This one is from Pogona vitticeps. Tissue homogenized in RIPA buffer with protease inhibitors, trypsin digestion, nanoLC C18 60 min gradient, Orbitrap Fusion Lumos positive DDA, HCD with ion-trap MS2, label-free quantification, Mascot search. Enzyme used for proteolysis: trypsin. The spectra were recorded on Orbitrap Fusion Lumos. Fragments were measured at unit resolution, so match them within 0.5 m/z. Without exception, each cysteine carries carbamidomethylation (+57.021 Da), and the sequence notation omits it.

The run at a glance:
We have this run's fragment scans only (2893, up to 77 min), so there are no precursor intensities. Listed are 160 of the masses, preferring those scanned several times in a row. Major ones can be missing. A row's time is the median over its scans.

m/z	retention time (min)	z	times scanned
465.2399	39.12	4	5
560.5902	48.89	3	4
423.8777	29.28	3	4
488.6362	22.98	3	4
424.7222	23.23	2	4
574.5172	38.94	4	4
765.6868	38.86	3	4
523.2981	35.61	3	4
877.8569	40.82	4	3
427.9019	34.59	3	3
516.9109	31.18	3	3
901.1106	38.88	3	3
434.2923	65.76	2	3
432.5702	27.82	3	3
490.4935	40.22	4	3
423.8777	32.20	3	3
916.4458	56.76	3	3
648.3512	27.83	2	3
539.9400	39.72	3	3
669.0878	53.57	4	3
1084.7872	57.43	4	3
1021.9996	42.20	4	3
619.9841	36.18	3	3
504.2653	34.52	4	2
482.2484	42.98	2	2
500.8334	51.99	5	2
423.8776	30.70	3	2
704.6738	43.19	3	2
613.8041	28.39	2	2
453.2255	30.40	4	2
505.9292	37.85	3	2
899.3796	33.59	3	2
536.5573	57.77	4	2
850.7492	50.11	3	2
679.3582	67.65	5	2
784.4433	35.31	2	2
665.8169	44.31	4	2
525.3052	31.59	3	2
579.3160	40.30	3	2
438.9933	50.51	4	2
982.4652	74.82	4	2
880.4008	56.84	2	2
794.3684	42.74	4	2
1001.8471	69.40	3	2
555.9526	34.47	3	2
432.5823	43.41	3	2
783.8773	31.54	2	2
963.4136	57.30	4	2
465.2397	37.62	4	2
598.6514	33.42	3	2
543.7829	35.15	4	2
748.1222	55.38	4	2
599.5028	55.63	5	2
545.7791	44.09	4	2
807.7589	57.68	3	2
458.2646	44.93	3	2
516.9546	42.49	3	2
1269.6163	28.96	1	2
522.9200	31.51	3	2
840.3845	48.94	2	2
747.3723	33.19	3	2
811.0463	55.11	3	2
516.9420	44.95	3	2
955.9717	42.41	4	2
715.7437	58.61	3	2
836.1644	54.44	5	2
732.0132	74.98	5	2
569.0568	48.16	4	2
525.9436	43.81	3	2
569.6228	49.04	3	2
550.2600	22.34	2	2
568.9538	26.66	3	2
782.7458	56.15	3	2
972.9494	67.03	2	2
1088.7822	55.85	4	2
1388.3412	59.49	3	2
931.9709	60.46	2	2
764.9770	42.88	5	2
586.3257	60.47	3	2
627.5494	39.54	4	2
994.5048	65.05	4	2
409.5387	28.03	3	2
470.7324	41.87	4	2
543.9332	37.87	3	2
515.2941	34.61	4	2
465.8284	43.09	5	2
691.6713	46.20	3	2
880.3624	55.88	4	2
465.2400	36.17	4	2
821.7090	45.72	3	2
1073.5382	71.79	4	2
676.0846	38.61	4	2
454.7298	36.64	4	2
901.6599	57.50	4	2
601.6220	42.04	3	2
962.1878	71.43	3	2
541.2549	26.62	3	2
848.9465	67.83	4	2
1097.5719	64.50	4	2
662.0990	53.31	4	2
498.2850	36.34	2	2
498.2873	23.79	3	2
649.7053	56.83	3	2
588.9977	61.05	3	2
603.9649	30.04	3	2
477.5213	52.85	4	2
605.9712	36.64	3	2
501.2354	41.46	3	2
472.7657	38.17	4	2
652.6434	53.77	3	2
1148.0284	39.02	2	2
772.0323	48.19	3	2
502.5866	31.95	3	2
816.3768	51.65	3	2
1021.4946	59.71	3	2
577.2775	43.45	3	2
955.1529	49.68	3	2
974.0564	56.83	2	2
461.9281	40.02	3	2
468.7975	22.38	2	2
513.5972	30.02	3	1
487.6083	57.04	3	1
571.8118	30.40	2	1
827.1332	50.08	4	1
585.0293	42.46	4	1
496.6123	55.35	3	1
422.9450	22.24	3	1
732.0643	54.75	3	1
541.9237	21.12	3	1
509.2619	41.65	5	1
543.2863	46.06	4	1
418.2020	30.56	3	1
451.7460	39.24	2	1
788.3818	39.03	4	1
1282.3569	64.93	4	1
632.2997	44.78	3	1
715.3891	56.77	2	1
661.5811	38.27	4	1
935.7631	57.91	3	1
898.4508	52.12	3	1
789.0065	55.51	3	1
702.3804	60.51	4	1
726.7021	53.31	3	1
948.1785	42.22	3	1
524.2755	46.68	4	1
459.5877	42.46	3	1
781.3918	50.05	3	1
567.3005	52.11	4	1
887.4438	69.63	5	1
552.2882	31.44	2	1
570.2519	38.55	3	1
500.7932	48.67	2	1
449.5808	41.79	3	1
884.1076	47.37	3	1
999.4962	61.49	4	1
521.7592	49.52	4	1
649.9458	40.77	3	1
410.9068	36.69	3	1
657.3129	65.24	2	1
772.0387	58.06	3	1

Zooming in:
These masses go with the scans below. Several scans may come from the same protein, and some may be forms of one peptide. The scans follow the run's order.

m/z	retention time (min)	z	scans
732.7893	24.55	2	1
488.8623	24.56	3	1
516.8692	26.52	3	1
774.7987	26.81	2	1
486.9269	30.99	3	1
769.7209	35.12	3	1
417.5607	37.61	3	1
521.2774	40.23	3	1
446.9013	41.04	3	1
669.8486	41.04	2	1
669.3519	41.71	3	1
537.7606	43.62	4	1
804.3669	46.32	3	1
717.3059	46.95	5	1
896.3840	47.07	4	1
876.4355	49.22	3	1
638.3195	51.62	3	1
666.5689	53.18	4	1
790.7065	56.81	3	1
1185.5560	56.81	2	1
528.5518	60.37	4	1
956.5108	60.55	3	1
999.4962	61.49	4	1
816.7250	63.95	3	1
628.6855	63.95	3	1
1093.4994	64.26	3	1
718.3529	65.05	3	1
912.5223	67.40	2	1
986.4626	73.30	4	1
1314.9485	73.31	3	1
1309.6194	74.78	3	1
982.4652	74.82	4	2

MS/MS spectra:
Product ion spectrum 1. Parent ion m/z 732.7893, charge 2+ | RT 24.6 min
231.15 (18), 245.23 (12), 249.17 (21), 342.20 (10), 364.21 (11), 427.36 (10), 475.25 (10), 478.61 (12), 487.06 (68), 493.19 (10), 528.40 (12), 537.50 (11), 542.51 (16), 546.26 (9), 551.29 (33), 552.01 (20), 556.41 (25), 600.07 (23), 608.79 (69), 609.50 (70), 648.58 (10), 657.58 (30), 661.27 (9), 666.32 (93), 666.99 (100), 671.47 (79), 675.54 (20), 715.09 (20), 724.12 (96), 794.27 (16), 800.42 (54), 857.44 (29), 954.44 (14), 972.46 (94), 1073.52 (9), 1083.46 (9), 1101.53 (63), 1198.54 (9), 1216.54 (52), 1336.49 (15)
Likeliest peptide: KRAAEDEGDEDDD
Estimated probability: 99%
Peak assignments: y2-H2O (231.15), y2 (249.17), y3 (364.21), b4 (427.36), y4-H2O (475.25), b9^2 (487.06), y4 (493.19), a5 (528.40), b10^2 (551.29), b5 (556.41), b11^2 (608.79), b12^2 (666.32), b6 (671.47), parent-H2O^2 (724.12), y7 (794.27), b7 (800.42), b8 (857.44), b9-H2O (954.44), b9 (972.46), a10 (1073.52), b10-H2O (1083.46), b10 (1101.53), b11-H2O (1198.54), b11 (1216.54), y12 (1336.49)

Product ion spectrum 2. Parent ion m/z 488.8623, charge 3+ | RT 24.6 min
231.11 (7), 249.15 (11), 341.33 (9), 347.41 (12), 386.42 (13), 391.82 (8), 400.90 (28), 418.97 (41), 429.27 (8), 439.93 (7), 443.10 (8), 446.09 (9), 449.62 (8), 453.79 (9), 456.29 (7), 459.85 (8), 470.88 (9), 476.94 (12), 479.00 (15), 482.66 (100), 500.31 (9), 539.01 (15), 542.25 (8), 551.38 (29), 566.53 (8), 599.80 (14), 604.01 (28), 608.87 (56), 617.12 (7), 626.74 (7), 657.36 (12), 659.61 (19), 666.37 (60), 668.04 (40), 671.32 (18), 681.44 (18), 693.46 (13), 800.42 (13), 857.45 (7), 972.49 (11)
Same neutral mass as scan 1, in a different charge state and at about the same time. The peaks in common include that scan's b6, b7, b8, b9, b10^2, b11^2, b12^2 and y2.
Likeliest peptide: KRAAEDEGDEDDD
Estimated probability: 99%
Peak assignments: y2-H2O (231.11), y2 (249.15), b7-H2O^2 (391.82), b7^2 (400.90), b8^2 (429.27), b10-H2O^2 (542.25), b10^2 (551.38), b11-H2O^2 (599.80), b11^2 (608.87), b12-H2O^2 (657.36), b12^2 (666.37), b6 (671.32), b7 (800.42), b8 (857.45), b9 (972.49)

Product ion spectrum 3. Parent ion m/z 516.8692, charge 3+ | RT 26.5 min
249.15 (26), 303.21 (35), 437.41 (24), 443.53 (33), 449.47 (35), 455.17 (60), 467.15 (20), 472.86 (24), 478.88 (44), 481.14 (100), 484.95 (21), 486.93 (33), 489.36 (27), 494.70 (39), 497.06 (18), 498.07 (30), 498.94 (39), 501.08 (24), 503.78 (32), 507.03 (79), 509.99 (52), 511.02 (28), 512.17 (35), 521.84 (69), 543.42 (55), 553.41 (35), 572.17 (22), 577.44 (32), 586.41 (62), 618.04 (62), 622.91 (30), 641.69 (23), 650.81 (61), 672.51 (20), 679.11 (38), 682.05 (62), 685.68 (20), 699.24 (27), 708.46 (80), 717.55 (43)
Likeliest peptide: KREPDDEGDEEDD
Estimated probability: 99%
Peak assignments: y2 (249.15), b12^3 (472.86), y4 (507.03), b9^2 (521.84), b10^2 (586.41), b11-H2O^2 (641.69), b11^2 (650.81), y6 (679.11), b12-H2O^2 (699.24), b12^2 (708.46)

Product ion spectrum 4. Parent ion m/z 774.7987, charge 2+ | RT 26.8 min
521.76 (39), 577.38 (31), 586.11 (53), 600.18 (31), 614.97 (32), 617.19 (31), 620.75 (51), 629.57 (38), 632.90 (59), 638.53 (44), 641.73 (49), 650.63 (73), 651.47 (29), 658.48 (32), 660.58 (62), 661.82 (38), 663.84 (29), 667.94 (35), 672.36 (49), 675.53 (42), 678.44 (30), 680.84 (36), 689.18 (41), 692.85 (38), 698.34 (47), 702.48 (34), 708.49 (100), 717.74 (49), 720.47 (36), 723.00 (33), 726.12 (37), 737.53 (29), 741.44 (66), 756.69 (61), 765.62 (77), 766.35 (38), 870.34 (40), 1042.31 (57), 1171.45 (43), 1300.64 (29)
Likeliest peptide: KREPDDEGDEEDD
Estimated probability: 98%
Peak assignments: b6 (741.44), parent-H2O^2 (765.62), b7 (870.34), b9 (1042.31), b10 (1171.45), b11 (1300.64)

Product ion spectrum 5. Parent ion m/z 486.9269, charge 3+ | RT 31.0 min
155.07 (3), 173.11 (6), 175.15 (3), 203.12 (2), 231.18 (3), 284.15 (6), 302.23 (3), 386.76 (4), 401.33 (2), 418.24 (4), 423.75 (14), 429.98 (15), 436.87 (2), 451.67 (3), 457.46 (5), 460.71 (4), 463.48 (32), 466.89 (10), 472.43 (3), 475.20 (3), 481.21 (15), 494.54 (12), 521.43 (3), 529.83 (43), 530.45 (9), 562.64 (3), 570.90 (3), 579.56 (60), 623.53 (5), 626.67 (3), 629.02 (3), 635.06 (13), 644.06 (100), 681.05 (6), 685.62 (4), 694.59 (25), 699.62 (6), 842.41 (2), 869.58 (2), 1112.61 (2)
Likeliest peptide: ATEVAKGIRDNER
Estimated probability: 99%
Peak assignments: b2-H2O (155.07), b2 (173.11), y1 (175.15), b3-H2O (284.15), b3 (302.23), y10^3 (386.76), b4 (401.33), y3 (418.24), y11-H2O^3 (423.75), y11^3 or y7^2 (429.98), y12^3 or b9^2 (463.48), b5 (472.43), parent-H2O^3 (481.21), y8^2 (494.54), y9^2 (529.83), y10^2 (579.56), y11-H2O^2 (635.06), y11^2 (644.06), y12^2 (694.59), y7-NH3 (842.41)

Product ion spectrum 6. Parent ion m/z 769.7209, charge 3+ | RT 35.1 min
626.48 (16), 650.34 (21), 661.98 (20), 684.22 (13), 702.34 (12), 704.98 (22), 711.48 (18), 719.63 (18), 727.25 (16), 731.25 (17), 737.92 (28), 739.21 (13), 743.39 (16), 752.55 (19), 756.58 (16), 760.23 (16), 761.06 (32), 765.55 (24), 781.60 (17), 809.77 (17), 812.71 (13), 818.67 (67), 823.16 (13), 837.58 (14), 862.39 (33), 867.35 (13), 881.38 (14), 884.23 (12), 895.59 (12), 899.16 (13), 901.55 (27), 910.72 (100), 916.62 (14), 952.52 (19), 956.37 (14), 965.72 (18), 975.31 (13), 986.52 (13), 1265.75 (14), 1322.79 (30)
Likeliest peptide: VSTAEPSPTDGPSESSKPVGHIK
Estimated probability: 90%
Peak assignments: y6 (650.34), y13^2 (661.98), y14^2 (719.63), b16-H2O^2 (756.58), y15-H2O^2 (761.06), b16^2 (765.55), y16^2 (818.67), y17^2 (862.39), y18^2 (910.72), y9 (952.52), b20^2 (956.37), y19^2 (975.31), y12 (1265.75), y13 (1322.79)

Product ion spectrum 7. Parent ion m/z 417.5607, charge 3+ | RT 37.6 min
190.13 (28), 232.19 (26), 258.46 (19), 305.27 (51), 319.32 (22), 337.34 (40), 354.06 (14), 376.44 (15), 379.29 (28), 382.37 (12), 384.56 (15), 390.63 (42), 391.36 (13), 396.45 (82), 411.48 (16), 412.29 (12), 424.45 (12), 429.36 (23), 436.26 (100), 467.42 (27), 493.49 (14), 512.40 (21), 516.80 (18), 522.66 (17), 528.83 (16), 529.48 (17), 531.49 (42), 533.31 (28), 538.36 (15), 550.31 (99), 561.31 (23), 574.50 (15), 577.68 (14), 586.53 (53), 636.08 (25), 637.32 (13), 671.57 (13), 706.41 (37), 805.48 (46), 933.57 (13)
Likeliest peptide: (+42.01)-M(+15.99)KKVGVNGFGR
Estimated probability: 99%
Peak assignments: b1 (190.13), y2 (232.19), y3 (379.29), b3-NH3 (429.36), y4 (436.26), y9^2 (467.42), y10^2 (531.49), y5-NH3 (533.31), y5 (550.31), y7 (706.41), y8 (805.48), y9 (933.57)

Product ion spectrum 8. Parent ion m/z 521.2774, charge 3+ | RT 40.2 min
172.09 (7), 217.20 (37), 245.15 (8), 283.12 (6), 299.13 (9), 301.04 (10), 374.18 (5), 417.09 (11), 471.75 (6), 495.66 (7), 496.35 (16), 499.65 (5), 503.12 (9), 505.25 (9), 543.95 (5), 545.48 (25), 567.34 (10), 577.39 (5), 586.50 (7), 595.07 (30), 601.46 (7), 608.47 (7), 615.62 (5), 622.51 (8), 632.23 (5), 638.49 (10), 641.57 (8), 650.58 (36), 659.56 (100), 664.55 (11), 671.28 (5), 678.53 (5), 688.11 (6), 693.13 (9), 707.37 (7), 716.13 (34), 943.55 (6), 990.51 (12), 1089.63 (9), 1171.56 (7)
Likeliest peptide: MIEVVCNDRLGKK
Estimated probability: 99%
Peak assignments: a2 (217.20), b2 (245.15), y5^2 (301.04), b3 (374.18), y8^2 (495.66), y9^2 (545.48), y10^2 (595.07), y5 (601.46), y11-H2O^2 (650.58), y11^2 (659.56), y12^2 (716.13), b8-H2O (943.55), y8 (990.51), y9 (1089.63), y10-NH3 (1171.56)

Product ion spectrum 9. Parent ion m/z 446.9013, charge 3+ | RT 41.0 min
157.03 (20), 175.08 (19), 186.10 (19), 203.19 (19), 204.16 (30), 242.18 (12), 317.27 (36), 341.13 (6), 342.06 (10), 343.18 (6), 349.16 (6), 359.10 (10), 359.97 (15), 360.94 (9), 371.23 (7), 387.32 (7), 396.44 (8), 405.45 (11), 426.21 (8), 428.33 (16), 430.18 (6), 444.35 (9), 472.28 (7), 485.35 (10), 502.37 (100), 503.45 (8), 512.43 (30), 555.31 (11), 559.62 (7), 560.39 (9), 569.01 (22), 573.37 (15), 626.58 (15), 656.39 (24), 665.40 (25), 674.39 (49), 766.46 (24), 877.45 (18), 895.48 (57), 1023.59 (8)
Likeliest peptide: SDLKETYGQLGK
Estimated probability: 99%
Peak assignments: a2 (175.08), y2-H2O or b2-NH3 (186.10), b2 (203.19), y2 (204.16), y3 (317.27), y9^3 (342.06), b4-H2O (426.21), y4-NH3 (428.33), b4 (444.35), y5-NH3 (485.35), y5 (502.37), y5 13C (503.45), y9^2 (512.43), b5-H2O (555.31), y10^2 (569.01), b5 (573.37), y11^2 (626.58), b6-H2O (656.39), y6 (665.40), b6 (674.39), y7 (766.46), y8-H2O or b8-NH3 (877.45), y8 (895.48), y9 (1023.59)

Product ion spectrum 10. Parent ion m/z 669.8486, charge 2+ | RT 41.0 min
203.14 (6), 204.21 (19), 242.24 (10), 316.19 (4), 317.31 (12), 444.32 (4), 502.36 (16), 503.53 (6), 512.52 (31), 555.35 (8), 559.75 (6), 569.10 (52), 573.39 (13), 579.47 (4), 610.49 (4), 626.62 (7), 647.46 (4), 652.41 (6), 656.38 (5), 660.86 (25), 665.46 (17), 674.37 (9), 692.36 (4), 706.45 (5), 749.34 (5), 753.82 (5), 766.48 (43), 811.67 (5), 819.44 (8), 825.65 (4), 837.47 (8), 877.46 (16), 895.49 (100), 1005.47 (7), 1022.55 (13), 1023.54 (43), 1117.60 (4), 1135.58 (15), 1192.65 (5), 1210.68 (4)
Same neutral mass as scan 9, at another charge and at about the same time. Recurring here: scan 9's y5, y6, y7, y8, y9, y9^2, y10^2 and y11^2.
Likeliest peptide: SDLKETYGQLGK
Estimated probability: 99%
Peak assignments: b2 (203.14), y2 (204.21), b3 (316.19), y3 (317.31), b4 (444.32), y5 (502.36), y5 13C (503.53), y9^2 (512.52), b5-H2O (555.35), y10^2 (569.10), b5 (573.39), y11^2 (626.62), y6-H2O (647.46), b6-H2O (656.38), parent-H2O^2 (660.86), y6 (665.46), b6 (674.37), y7 (766.48), b7-H2O (819.44), b7 (837.47), b8-NH3 or y8-H2O (877.46), y8 (895.49), b9-NH3 (1005.47), b9 (1022.55), y9 (1023.54), b10-H2O (1117.60), b10 (1135.58), b11 (1192.65)

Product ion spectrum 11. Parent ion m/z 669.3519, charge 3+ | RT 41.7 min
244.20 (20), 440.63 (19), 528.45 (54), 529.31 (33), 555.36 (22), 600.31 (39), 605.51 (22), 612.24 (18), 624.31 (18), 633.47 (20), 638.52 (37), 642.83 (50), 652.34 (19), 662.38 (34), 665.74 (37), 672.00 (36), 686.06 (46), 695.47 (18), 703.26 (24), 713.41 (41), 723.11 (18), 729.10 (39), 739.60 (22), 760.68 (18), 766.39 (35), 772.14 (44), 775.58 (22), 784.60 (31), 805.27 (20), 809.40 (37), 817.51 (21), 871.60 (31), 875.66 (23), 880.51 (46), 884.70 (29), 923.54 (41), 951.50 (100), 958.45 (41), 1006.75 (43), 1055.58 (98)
Likeliest peptide: PRAALADGGAAPSSALAPEQR
Estimated probability: 99%
Peak assignments: b10^2 (440.63), y10^2 (528.45), y4 (529.31), y5 (600.31), b14^2 (612.24), b15-H2O^2 (638.52), y6 (713.41), b17^2 (739.60), y7 (784.60), b9 (809.40), y8 (871.60), b10 (880.51), b11 (951.50), y9 (958.45), y10 (1055.58)

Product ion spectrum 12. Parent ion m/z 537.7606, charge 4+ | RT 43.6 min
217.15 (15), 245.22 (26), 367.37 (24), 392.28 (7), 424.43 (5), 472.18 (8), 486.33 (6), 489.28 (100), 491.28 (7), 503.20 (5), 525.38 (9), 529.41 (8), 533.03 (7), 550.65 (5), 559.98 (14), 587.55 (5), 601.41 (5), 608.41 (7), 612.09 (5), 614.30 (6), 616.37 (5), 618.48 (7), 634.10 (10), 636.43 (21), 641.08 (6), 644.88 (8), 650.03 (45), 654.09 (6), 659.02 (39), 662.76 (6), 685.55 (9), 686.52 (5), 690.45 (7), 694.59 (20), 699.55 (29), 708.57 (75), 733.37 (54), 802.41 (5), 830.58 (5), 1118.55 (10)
Likeliest peptide: LKEDQKSCEPTVPFPCGR
Estimated probability: 99%
Peak assignments: y4^2 (245.22), y6^2 (367.37), y3 (392.28), y4-NH3 (472.18), b4 (486.33), y4 (489.28), b9^2 (559.98), b10^2 (608.41), b5 (614.30), y5 (636.43), b11-H2O^2 (650.03), b11^2 (659.02), b12-H2O^2 (699.55), b12^2 (708.57), y6 (733.37), b14^2 (830.58), b9 (1118.55)

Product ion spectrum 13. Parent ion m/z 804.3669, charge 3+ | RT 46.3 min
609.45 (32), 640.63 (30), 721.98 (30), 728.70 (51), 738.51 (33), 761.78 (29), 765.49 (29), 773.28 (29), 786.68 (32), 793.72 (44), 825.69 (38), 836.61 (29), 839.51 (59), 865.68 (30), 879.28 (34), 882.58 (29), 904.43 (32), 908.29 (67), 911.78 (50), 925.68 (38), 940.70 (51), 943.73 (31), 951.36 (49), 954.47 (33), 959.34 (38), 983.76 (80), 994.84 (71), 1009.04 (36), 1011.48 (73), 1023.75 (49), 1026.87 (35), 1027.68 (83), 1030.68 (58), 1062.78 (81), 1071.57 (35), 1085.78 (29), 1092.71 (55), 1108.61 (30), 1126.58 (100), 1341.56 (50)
Likeliest peptide: SAEASSGGDEQLPQM(+15.99)SFDINRR
Estimated probability: 90%
Peak assignments: y13^2 (825.69), y15^2 (911.78), y17^2 or b19^2 (983.76), y18^2 (1026.87), y19^2 (1062.78)

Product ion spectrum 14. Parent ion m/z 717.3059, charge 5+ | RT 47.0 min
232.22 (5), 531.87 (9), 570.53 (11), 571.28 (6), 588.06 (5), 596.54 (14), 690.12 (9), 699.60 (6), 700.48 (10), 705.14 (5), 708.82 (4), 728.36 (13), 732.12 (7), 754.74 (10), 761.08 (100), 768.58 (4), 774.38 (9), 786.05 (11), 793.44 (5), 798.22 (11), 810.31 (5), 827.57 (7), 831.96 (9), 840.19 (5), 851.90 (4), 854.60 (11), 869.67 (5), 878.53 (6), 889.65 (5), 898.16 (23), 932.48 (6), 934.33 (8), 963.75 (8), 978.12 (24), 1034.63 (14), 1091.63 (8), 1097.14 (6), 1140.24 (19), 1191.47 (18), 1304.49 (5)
Likeliest peptide: CVDRNECQEIPNICSHGDCIDREGGYICR
Estimated probability: 90%
Peak assignments: a2 (232.22), b8^2 (531.87), b9^2 (596.54), y17^3 (690.12), y18^3 (728.36), b6 (774.38), y13^2 (786.05), y20^3 (798.22), y14^2 or y7 (854.60), y15^2 (898.16), b7 (934.33), y16^2 (978.12), y17^2 (1034.63), y18^2 (1091.63), y19^2 (1140.24), b9 (1191.47), b10 (1304.49)

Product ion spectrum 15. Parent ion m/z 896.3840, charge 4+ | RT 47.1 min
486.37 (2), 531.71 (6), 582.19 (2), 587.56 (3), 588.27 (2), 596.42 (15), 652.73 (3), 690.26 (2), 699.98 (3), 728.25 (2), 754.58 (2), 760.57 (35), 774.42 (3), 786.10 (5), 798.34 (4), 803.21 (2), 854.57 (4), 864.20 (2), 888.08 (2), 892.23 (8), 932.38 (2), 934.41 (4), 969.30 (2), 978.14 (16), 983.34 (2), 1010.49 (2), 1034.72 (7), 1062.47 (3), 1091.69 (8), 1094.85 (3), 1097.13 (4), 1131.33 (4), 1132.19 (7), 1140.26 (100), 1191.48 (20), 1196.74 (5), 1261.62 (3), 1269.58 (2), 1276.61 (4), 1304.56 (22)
Same neutral mass as scan 14, in a different charge state and at about the same time. The peaks in common include scan 14's b8^2, b9, b9^2, b10, y16^2, y17^2, y18^2 and y19^2.
Likeliest peptide: CVDRNECQEIPNICSHGDCIDREGGYICR
Estimated probability: 99%
Peak assignments: b8^2 (531.71), b9^2 (596.42), y11^2 (699.98), y19^3 (760.57), b6 (774.42), b7 (934.41), y16^2 (978.14), y8 (1010.49), y17^2 (1034.72), b8 (1062.47), y18^2 (1091.69), y19^2 (1140.26), b9 (1191.48), y20^2 (1196.74), a10 (1276.61), b10 (1304.56)

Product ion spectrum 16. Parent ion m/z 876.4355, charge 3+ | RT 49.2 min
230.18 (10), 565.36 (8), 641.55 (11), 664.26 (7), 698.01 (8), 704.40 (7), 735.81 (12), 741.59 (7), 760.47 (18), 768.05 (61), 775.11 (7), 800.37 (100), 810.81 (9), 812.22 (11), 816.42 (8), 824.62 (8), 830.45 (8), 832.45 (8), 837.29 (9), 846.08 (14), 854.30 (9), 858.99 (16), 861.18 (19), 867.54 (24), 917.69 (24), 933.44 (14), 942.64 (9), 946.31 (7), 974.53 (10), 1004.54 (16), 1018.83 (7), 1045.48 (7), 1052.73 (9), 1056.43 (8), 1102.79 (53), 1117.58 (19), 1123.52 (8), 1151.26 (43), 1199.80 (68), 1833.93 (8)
Likeliest peptide: TQPPPCLPLGPSHKLAGNYYCTR
Estimated probability: 90%
Peak assignments: b2 (230.18), b6-NH3 (664.26), y12^2 or y19^3 (735.81), y20^3 (768.05), y13-H2O^2 (775.11), y21^3 (800.37), y14^2 or b15^2 (812.22), b17-H2O^2 (867.54), y16^2 (917.69), y7 (933.44), b9 or y8 (1004.54), y19^2 (1102.79), y9 (1117.58), y20^2 (1151.26), y21^2 (1199.80), y16 (1833.93)

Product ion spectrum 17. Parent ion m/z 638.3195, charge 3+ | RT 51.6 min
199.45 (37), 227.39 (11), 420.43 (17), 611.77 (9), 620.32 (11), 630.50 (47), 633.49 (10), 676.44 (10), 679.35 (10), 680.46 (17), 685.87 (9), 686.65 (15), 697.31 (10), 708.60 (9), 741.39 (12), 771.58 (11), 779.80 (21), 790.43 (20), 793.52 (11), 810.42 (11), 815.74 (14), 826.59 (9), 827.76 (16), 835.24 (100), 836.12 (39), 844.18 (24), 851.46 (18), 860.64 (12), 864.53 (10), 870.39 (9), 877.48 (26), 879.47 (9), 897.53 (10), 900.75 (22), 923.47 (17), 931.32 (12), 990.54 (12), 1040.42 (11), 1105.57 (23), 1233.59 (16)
Likeliest peptide: LIQGMHQDLSCPICLK
Estimated probability: 99%
Peak assignments: y5 (630.50), b11-H2O^2 (633.49), b6 (680.46), y11^2 (685.87), y13^2 (779.80), y6 (790.43), b14^2 (827.76), y14^2 (844.18), y7 (877.48), y15^2 (900.75), b8 (923.47), y8 (990.54), y9 (1105.57), y10 (1233.59)

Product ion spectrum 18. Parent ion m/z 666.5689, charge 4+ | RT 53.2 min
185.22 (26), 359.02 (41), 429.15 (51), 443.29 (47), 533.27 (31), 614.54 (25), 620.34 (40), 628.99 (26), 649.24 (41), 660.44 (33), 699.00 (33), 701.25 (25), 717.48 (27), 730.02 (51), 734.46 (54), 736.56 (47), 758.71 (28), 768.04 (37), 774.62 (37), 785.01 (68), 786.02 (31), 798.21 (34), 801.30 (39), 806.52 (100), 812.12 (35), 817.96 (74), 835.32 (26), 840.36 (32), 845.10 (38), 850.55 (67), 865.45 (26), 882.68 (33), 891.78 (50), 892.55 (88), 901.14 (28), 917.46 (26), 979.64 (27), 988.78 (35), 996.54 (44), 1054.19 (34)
Likeliest peptide: IVTDRDTGSSKGFGFVDFNSAEDAK
Estimated probability: 90%
Peak assignments: a2 (185.22), b4 (429.15), y5 (533.27), y6 (620.34), y7-NH3 (717.48), y7 (734.46), b15^2 (785.01), b7 (801.30), y23^3 (817.96), a9 (917.46), y9-NH3 (979.64), y9 (996.54)

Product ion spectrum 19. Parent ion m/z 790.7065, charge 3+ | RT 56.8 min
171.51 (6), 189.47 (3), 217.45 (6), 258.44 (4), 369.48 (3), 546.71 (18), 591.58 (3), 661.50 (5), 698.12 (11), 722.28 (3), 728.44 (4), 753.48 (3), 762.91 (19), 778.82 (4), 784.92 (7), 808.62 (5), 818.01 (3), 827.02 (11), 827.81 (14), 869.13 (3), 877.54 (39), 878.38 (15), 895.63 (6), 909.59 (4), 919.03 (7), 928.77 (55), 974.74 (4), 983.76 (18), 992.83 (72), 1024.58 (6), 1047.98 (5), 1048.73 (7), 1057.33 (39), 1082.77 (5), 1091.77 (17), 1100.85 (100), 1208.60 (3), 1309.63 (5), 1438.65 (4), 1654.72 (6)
Likeliest peptide: GLSEETTEETLRESFDGSVGAR
Estimated probability: 99%
Peak assignments: b2 (171.51), b3 (258.44), b4-H2O (369.48), y6 (546.71), y7 (661.50), y13^2 (698.12), y14-H2O^2 (753.48), parent-H2O^3 (784.92), y8 (808.62), y15-H2O^2 (818.01), y15^2 (827.02), y16^2 (877.54), y9 (895.63), y17-H2O^2 (919.03), y18-H2O^2 (983.76), y18^2 (992.83), y10 (1024.58), y19^2 (1057.33), y20-H2O^2 (1091.77), y20^2 (1100.85)

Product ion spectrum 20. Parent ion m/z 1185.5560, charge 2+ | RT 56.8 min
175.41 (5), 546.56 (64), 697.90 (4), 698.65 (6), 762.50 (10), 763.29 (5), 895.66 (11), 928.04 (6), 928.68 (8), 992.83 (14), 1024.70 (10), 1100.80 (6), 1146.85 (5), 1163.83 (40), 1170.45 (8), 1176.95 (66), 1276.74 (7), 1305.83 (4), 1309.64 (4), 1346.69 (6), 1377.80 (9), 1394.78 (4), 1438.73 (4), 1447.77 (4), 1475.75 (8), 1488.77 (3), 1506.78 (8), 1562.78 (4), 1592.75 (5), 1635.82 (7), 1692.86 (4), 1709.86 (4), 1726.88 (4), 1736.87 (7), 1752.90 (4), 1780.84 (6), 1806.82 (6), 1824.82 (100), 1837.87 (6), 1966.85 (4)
The same neutral mass as scan 19, in a different charge state and at about the same time. The peaks in common include that scan's y6, y9, y10, y18^2 and y20^2.
Likeliest peptide: GLSEETTEETLRESFDGSVGAR
Estimated probability: 99%
Peak assignments: y1 (175.41), y6 (546.56), y14^2 (762.50), y9 (895.66), y17^2 (928.04), y18^2 (992.83), y10 (1024.70), y20^2 (1100.80), y11-NH3 (1163.83), parent-H2O^2 (1176.95), y12-NH3 (1276.74), b12 (1346.69), y13-NH3 (1377.80), y13 (1394.78), a13 (1447.77), b13 (1475.75), y14-NH3 (1506.78), b14 (1562.78), y15-NH3 (1635.82), b15-NH3 (1692.86), b15 (1709.86), y16-NH3 (1736.87), b16-H2O (1806.82), b16 (1824.82)

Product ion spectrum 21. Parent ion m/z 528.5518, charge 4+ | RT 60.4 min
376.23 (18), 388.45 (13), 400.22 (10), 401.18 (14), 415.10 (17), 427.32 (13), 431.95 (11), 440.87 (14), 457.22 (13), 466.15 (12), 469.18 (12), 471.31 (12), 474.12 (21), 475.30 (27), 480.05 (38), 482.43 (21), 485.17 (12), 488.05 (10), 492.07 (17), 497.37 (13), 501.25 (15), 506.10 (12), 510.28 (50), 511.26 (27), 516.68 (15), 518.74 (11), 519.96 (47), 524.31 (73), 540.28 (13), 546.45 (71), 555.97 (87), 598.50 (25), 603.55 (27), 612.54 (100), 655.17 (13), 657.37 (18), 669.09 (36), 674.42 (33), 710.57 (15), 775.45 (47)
Likeliest peptide: ARKPSGPSVTELLTQAVAASK
Estimated probability: 90%
Peak assignments: y4 (376.23), b9^2 (440.87), y5 (475.30), b14^3 (480.05), y10^2 (501.25), parent-H2O^4 (524.31), b5 (540.28), y6 or b16^3 (546.45), b11^2 (555.97), b12^2 (612.54), b13^2 (669.09), y7 (674.42), y8 (775.45)

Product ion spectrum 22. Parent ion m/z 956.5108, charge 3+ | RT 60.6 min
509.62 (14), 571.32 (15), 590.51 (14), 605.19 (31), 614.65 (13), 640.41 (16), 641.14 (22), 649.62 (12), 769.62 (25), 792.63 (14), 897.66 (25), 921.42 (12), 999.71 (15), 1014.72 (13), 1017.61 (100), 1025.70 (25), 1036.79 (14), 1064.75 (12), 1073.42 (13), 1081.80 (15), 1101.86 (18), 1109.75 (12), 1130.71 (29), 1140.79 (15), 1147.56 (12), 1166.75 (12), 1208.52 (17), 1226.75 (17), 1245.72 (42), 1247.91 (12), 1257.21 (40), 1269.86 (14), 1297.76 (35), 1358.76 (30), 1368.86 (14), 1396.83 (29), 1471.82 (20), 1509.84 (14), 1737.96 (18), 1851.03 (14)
Likeliest peptide: ATVERLVQQGGSAVLLDLPQSDGESVAK
Estimated probability: 90%
Peak assignments: y10^2 (509.62), y6 (590.51), b13^2 (649.62), b7 (769.62), y8 (792.63), b8 (897.66), y10 (1017.61), b9 (1025.70), b10-H2O (1064.75), b21-H2O^2 (1073.42), y11 (1130.71), b12 (1226.75), y12 (1245.72), a13 (1269.86), b13 (1297.76), y13 (1358.76), b14 (1396.83), y14 (1471.82), b15 (1509.84), b17 (1737.96), b18 (1851.03)

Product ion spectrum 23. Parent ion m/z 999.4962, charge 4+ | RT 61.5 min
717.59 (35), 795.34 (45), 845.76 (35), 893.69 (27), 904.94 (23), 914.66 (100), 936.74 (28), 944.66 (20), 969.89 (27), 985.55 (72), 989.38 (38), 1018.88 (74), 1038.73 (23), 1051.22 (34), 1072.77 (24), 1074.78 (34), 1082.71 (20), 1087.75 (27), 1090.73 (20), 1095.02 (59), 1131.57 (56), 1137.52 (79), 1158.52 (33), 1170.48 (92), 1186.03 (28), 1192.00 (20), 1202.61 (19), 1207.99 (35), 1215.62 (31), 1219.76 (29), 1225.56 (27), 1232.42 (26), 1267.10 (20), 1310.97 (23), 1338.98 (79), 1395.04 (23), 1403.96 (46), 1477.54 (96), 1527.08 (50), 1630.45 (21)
Likeliest peptide: GSTQIVEEVVFEGSASDLPSRNSSEAVFQVKGPAETSR
Estimated probability: 90%
Peak assignments: y7 (717.59), y8 (845.76), y9 (944.66), y28^3 (985.55), y10 (1072.77), y32^3 (1137.52), y33^3 (1170.48), y11 (1219.76), y24^2 (1267.10), y25^2 (1310.97), y27-H2O^2 (1395.04), y27^2 (1403.96), y28^2 (1477.54), y29^2 (1527.08)

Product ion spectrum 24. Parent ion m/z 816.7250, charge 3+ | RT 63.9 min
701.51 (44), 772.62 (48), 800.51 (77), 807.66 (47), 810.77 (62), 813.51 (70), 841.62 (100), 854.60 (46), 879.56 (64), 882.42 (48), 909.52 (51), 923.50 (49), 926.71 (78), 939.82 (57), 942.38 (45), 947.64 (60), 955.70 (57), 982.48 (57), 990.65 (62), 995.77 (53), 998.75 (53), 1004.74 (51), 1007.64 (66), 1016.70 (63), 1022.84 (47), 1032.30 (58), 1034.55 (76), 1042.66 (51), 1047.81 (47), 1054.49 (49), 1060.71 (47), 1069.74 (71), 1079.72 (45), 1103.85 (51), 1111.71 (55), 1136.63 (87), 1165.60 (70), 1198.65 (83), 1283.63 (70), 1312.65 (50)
Likeliest peptide: AQRGSSNVFSMFEQSQIQEFK
Estimated probability: 90%
Peak assignments: b7 (701.51), b8 (800.51), parent-H2O^3 (810.77), y7 (879.56), b9 (947.64), y8 (1007.64), b10 (1034.55), y9 (1136.63), b11 (1165.60), y10 (1283.63), b12 (1312.65)

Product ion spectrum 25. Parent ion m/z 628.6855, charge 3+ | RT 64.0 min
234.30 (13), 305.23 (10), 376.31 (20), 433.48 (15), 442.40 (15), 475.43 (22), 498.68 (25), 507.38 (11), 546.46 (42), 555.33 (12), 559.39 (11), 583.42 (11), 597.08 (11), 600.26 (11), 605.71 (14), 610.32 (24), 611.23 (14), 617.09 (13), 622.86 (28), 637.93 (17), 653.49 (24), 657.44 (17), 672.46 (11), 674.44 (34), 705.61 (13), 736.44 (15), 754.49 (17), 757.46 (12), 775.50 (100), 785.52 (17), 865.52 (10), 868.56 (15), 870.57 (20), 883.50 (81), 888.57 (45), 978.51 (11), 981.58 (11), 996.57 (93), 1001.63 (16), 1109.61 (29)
Relative to scan 21, the neutral mass is about 227.14 Da lighter. Recurring here: scan 21's y4, y5, y7 and y8. Shifted by that mass, divided by the ion's charge: that scan's b11^2 to 442.40 (b9^2 here), b12^2 to 498.68 (b10^2 here), b13^2 to 555.33 (b11^2 here).
Likeliest peptide: KPSGPSVTELLTQAVAASK
Estimated probability: 99%
Peak assignments: y2 or b5^2 (234.30), y3 (305.23), y4 (376.31), b9-H2O^2 (433.48), b9^2 (442.40), y5 (475.43), b10^2 (498.68), y6 (546.46), b11^2 (555.33), b12-H2O^2 (597.08), parent-H2O^3 (622.86), b7 (653.49), y7 (674.44), b14^2 (705.61), b8-H2O (736.44), b8 (754.49), y8-H2O (757.46), y8 (775.50), b9-H2O (865.52), b9 (883.50), y9 (888.57), b10 (996.57), y10 (1001.63), b11 (1109.61)

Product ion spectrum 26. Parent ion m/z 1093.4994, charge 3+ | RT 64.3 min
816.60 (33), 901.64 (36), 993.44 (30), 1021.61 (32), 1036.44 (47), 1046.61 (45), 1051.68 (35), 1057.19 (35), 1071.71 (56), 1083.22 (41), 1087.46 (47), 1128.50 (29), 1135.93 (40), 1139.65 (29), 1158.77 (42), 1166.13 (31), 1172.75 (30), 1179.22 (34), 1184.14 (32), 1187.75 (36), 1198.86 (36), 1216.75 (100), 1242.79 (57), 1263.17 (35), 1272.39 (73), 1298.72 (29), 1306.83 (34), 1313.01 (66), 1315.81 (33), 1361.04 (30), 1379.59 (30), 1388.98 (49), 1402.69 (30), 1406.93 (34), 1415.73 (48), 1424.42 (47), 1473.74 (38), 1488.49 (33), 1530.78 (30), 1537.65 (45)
Likeliest peptide: GGAFDGTLQGPFGHGYGEGAGEGIDDADWVVAR
Estimated probability: 90%
Peak assignments: y7 (816.60), y9 (1046.61), y22^2 (1139.65), y11 or y24^2 (1216.75), y13 (1402.69), y14 (1473.74), y15 (1530.78)

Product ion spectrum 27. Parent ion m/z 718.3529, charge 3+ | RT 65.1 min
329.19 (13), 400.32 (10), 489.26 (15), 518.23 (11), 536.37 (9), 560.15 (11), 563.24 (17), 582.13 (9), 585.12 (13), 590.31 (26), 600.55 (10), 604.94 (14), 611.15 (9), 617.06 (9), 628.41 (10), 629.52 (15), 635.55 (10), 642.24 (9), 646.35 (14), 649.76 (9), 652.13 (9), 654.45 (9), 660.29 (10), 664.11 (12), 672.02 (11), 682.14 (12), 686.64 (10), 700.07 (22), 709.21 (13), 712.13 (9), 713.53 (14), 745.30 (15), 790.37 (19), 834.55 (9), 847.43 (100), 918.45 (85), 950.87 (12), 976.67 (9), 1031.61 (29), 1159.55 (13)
Likeliest peptide: SLQAYTVACQLAGAETGAWR
Estimated probability: 99%
Peak assignments: b3 (329.19), b4 (400.32), y4 (489.26), b5 (563.24), y5 (590.31), b6-H2O (646.35), y12^2 (660.29), y14^2 or b7-H2O (745.30), y7 (790.37), b8 (834.55), y8 (847.43), y9 (918.45), y10 (1031.61), y11 (1159.55)

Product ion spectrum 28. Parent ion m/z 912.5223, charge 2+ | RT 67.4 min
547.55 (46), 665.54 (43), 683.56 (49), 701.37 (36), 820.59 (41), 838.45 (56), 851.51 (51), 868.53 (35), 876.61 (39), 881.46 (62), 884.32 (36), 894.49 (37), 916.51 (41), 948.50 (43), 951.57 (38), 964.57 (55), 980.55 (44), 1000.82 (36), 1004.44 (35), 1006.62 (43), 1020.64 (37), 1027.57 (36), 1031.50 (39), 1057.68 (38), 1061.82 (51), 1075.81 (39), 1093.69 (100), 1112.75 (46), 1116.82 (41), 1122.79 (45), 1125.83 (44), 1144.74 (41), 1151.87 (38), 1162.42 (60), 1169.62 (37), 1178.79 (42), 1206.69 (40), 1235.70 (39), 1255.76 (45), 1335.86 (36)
Likeliest peptide: ILQKTVPALELELDLE
Estimated probability: 90%
Peak assignments: b6 (683.56), b8 (851.51), b9 (964.57), b10 (1093.69), b11 (1206.69), b12 (1335.86)

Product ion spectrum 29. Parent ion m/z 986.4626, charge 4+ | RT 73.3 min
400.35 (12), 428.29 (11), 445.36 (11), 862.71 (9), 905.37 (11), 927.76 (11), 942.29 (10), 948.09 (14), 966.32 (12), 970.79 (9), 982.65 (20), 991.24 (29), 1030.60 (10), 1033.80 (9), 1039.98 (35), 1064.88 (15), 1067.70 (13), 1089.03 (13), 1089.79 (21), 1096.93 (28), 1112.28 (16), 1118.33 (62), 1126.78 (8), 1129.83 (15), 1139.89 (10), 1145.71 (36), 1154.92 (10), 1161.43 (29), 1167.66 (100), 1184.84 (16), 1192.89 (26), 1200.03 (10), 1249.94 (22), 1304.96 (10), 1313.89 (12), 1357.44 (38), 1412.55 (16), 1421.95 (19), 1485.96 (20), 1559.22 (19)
Likeliest peptide: GSSNVFSM(+15.99)FEQSQIQEFKEAFSCIDQNRDGIISK
Estimated probability: 99%
Peak assignments: b5-NH3 (428.29), b5 (445.36), y15^2 (862.71), y23^3 (905.37), y24^3 (948.09), y17^2 (991.24), y9 (1030.60), y26^3 (1039.98), y18^2 (1064.88), y27^3 (1089.03), y28^3 (1118.33), y10 (1145.71), y20^2 (1192.89), y30^3 or b31^3 (1200.03), y21^2 (1249.94), y22^2 (1313.89), y23^2 (1357.44), y25^2 (1485.96), y26^2 (1559.22)

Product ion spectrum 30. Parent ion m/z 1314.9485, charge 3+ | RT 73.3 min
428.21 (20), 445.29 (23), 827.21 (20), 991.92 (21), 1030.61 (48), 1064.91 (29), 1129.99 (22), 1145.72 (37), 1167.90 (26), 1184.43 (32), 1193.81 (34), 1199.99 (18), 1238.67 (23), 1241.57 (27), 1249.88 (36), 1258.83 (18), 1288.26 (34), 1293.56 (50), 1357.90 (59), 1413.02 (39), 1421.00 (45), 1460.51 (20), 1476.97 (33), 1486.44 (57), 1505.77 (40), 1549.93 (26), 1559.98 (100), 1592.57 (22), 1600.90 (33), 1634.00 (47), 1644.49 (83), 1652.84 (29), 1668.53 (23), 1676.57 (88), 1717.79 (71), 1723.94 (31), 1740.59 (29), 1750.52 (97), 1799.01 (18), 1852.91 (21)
The same neutral mass as scan 29, in a different charge state and at about the same time. Shared peaks include scan 29's b5, y9, y10, y18^2 and y21^2.
Likeliest peptide: GSSNVFSM(+15.99)FEQSQIQEFKEAFSCIDQNRDGIISK
Estimated probability: 90%
Peak assignments: b5-NH3 (428.21), b5 (445.29), y14^2 (827.21), y9 (1030.61), y18^2 (1064.91), y10 (1145.72), y30^3 or b31^3 (1199.99), y21^2 (1249.88), y11 (1258.83), y24^2 (1421.00), y13 (1505.77), y14 (1652.84), y28^2 (1676.57), y15 (1723.94), b31^2 (1799.01), y16 (1852.91)

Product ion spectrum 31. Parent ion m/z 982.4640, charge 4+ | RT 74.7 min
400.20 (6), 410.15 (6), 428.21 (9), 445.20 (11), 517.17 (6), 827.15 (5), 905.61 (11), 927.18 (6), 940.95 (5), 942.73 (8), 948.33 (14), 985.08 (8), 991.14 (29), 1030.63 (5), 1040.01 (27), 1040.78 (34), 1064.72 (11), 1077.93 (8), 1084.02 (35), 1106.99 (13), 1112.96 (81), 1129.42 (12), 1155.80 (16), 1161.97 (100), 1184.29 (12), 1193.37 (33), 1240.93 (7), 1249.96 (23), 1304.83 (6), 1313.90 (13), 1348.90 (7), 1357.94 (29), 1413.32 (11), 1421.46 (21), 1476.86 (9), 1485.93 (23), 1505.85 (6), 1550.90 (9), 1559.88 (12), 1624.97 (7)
Relative to scan 29, the neutral mass is about 15.99 Da lighter. The peaks in common include scan 29's b5, y9, y18^2, y20^2, y21^2, y22^2, y25^2 and y26^3. Moved by the same mass, divided by the ion's charge: that scan's y28^3 to 1112.96.
Likeliest peptide: GSSNVFSMFEQSQIQEFKEAFSCIDQNRDGIISK
Estimated probability: 99%
Peak assignments: b5-NH3 (428.21), b5 (445.20), y5 (517.17), y14^2 (827.15), y16^2 (927.18), y17^2 or y25^3 (991.14), y9 (1030.63), y26^3 (1040.01), y18^2 (1064.72), y28^3 (1112.96), y29^3 (1161.97), y20-H2O^2 (1184.29), y20^2 (1193.37), y21^2 (1249.96), y22-H2O^2 (1304.83), y22^2 (1313.90), y24^2 (1421.46), y25-H2O^2 (1476.86), y25^2 (1485.93), y13 (1505.85), y27^2 (1624.97)

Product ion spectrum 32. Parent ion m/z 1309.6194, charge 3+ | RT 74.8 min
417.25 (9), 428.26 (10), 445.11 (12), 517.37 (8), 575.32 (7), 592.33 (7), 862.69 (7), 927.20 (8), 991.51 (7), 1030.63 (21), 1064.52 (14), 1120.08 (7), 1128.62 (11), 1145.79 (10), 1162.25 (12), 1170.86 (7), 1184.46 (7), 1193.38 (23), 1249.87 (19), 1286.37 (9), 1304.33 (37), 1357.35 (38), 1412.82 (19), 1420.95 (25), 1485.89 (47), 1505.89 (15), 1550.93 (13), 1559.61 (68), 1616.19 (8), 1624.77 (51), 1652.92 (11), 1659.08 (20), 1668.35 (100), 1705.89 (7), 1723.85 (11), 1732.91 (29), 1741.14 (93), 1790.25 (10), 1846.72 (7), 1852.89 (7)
The same neutral mass as scan 31, in a different charge state and at about the same time. The peaks in common include scan 31's y9, y13, y16^2, y18^2, y20^2, y21^2, y25^2 and y27^2.
Likeliest peptide: GSSNVFSMFEQSQIQEFKEAFSCIDQNRDGIISK
Estimated probability: 99%
Peak assignments: a5 (417.25), b5-NH3 (428.26), b5 (445.11), y5 (517.37), b6-NH3 (575.32), b6 (592.33), y15^2 (862.69), y16^2 (927.20), y9 (1030.63), y18^2 (1064.52), y19-H2O^2 (1120.08), y10-NH3 (1128.62), y10 (1145.79), y20^2 (1193.38), y21^2 (1249.87), y23^2 (1357.35), y25^2 (1485.89), y13 (1505.89), y26^2 (1559.61), y27^2 (1624.77), y14 (1652.92), y28^2 (1668.35), y15 (1723.85), y29-H2O^2 (1732.91), y16 (1852.89)

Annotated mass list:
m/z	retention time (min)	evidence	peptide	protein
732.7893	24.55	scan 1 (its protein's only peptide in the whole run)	KRAAEDEGDEDDD	ANP32E (rests on one peptide)
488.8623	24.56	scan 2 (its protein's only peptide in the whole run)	KRAAEDEGDEDDD	ANP32E (rests on one peptide)
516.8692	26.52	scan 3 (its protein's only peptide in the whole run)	KREPDDEGDEEDD	ANP32B (rests on one peptide)
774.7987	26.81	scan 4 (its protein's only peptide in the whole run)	KREPDDEGDEEDD	ANP32B (rests on one peptide)
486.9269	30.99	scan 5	ATEVAKGIRDNER	GSN
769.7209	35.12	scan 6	VSTAEPSPTDGPSESSKPVGHIK	SYNM
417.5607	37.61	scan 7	(+42.01)-M(+15.99)KKVGVNGFGR	GAPDH
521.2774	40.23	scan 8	MIEVVCNDRLGKK	UBL5
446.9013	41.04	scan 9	SDLKETYGQLGK	MYL7
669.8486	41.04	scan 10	SDLKETYGQLGK	MYL7
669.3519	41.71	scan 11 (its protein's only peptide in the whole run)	PRAALADGGAAPSSALAPEQR	TIMMDC1 (rests on one peptide)
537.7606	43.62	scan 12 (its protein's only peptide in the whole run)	LKEDQKSCEPTVPFPCGR	Coagulation factor IX-like (A0A6J0UIC3) (rests on one peptide)
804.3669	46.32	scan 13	SAEASSGGDEQLPQM(+15.99)SFDINRR	SYNM
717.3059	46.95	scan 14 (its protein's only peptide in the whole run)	CVDRNECQEIPNICSHGDCIDREGGYICR	FBN1 (rests on one peptide)
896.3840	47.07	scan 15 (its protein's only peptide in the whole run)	CVDRNECQEIPNICSHGDCIDREGGYICR	FBN1 (rests on one peptide)
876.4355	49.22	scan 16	TQPPPCLPLGPSHKLAGNYYCTR	NDUFA7
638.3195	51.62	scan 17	LIQGMHQDLSCPICLK	TRIM72
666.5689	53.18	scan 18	IVTDRDTGSSKGFGFVDFNSAEDAK	NCL
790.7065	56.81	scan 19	GLSEETTEETLRESFDGSVGAR	NCL
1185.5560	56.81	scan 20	GLSEETTEETLRESFDGSVGAR	NCL
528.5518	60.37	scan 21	ARKPSGPSVTELLTQAVAASK	Histone H1.2-like (A0A6J0V3M5)
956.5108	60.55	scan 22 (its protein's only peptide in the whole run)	ATVERLVQQGGSAVLLDLPQSDGESVAK	HSD17B10 (rests on one peptide)
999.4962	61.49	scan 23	GSTQIVEEVVFEGSASDLPSRNSSEAVFQVKGPAETSR	SYNM
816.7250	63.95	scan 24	AQRGSSNVFSMFEQSQIQEFK	MYL7
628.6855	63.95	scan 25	KPSGPSVTELLTQAVAASK	Histone H1.2-like (A0A6J0V3M5)
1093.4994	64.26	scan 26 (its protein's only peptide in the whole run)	GGAFDGTLQGPFGHGYGEGAGEGIDDADWVVAR	EH domain-containing protein 3 (A0ABM5GMH0) (rests on one peptide)
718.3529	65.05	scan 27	SLQAYTVACQLAGAETGAWR	IgGFc-binding protein-like (A0A6J0VEM1)
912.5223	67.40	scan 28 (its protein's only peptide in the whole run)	ILQKTVPALELELDLE	DMAC2L (rests on one peptide)
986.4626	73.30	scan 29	GSSNVFSM(+15.99)FEQSQIQEFKEAFSCIDQNRDGIISK	MYL7
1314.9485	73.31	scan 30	GSSNVFSM(+15.99)FEQSQIQEFKEAFSCIDQNRDGIISK	MYL7
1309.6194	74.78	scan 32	GSSNVFSMFEQSQIQEFKEAFSCIDQNRDGIISK	MYL7
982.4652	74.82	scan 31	GSSNVFSMFEQSQIQEFKEAFSCIDQNRDGIISK	MYL7

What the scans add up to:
- Scans 6, 13 and 23: 3 peptides of Synemin (SYNM, A0ABM5EWV9). These scans cover residues 1162-1183, 1281-1318 and 1516-1538 of its 1640 residues.
- Scans 9, 10, 24, 29, 30, 31 and 32: 3 peptides of Myosin regulatory light chain 2, atrial isoform (MYL7, A0A6J0UJ33). These scans cover residues 15-63 of its 172 residues.
- Scans 18, 19 and 20: 2 peptides of Nucleolin (NCL, A0A6J0V1U9). These scans cover residues 562-608 of its 695 residues.
- Scans 21 and 25: 2 peptides of Histone H1.2-like (LOC110088264, A0A6J0V3M5). These scans cover residues 32-52 of its 227 residues.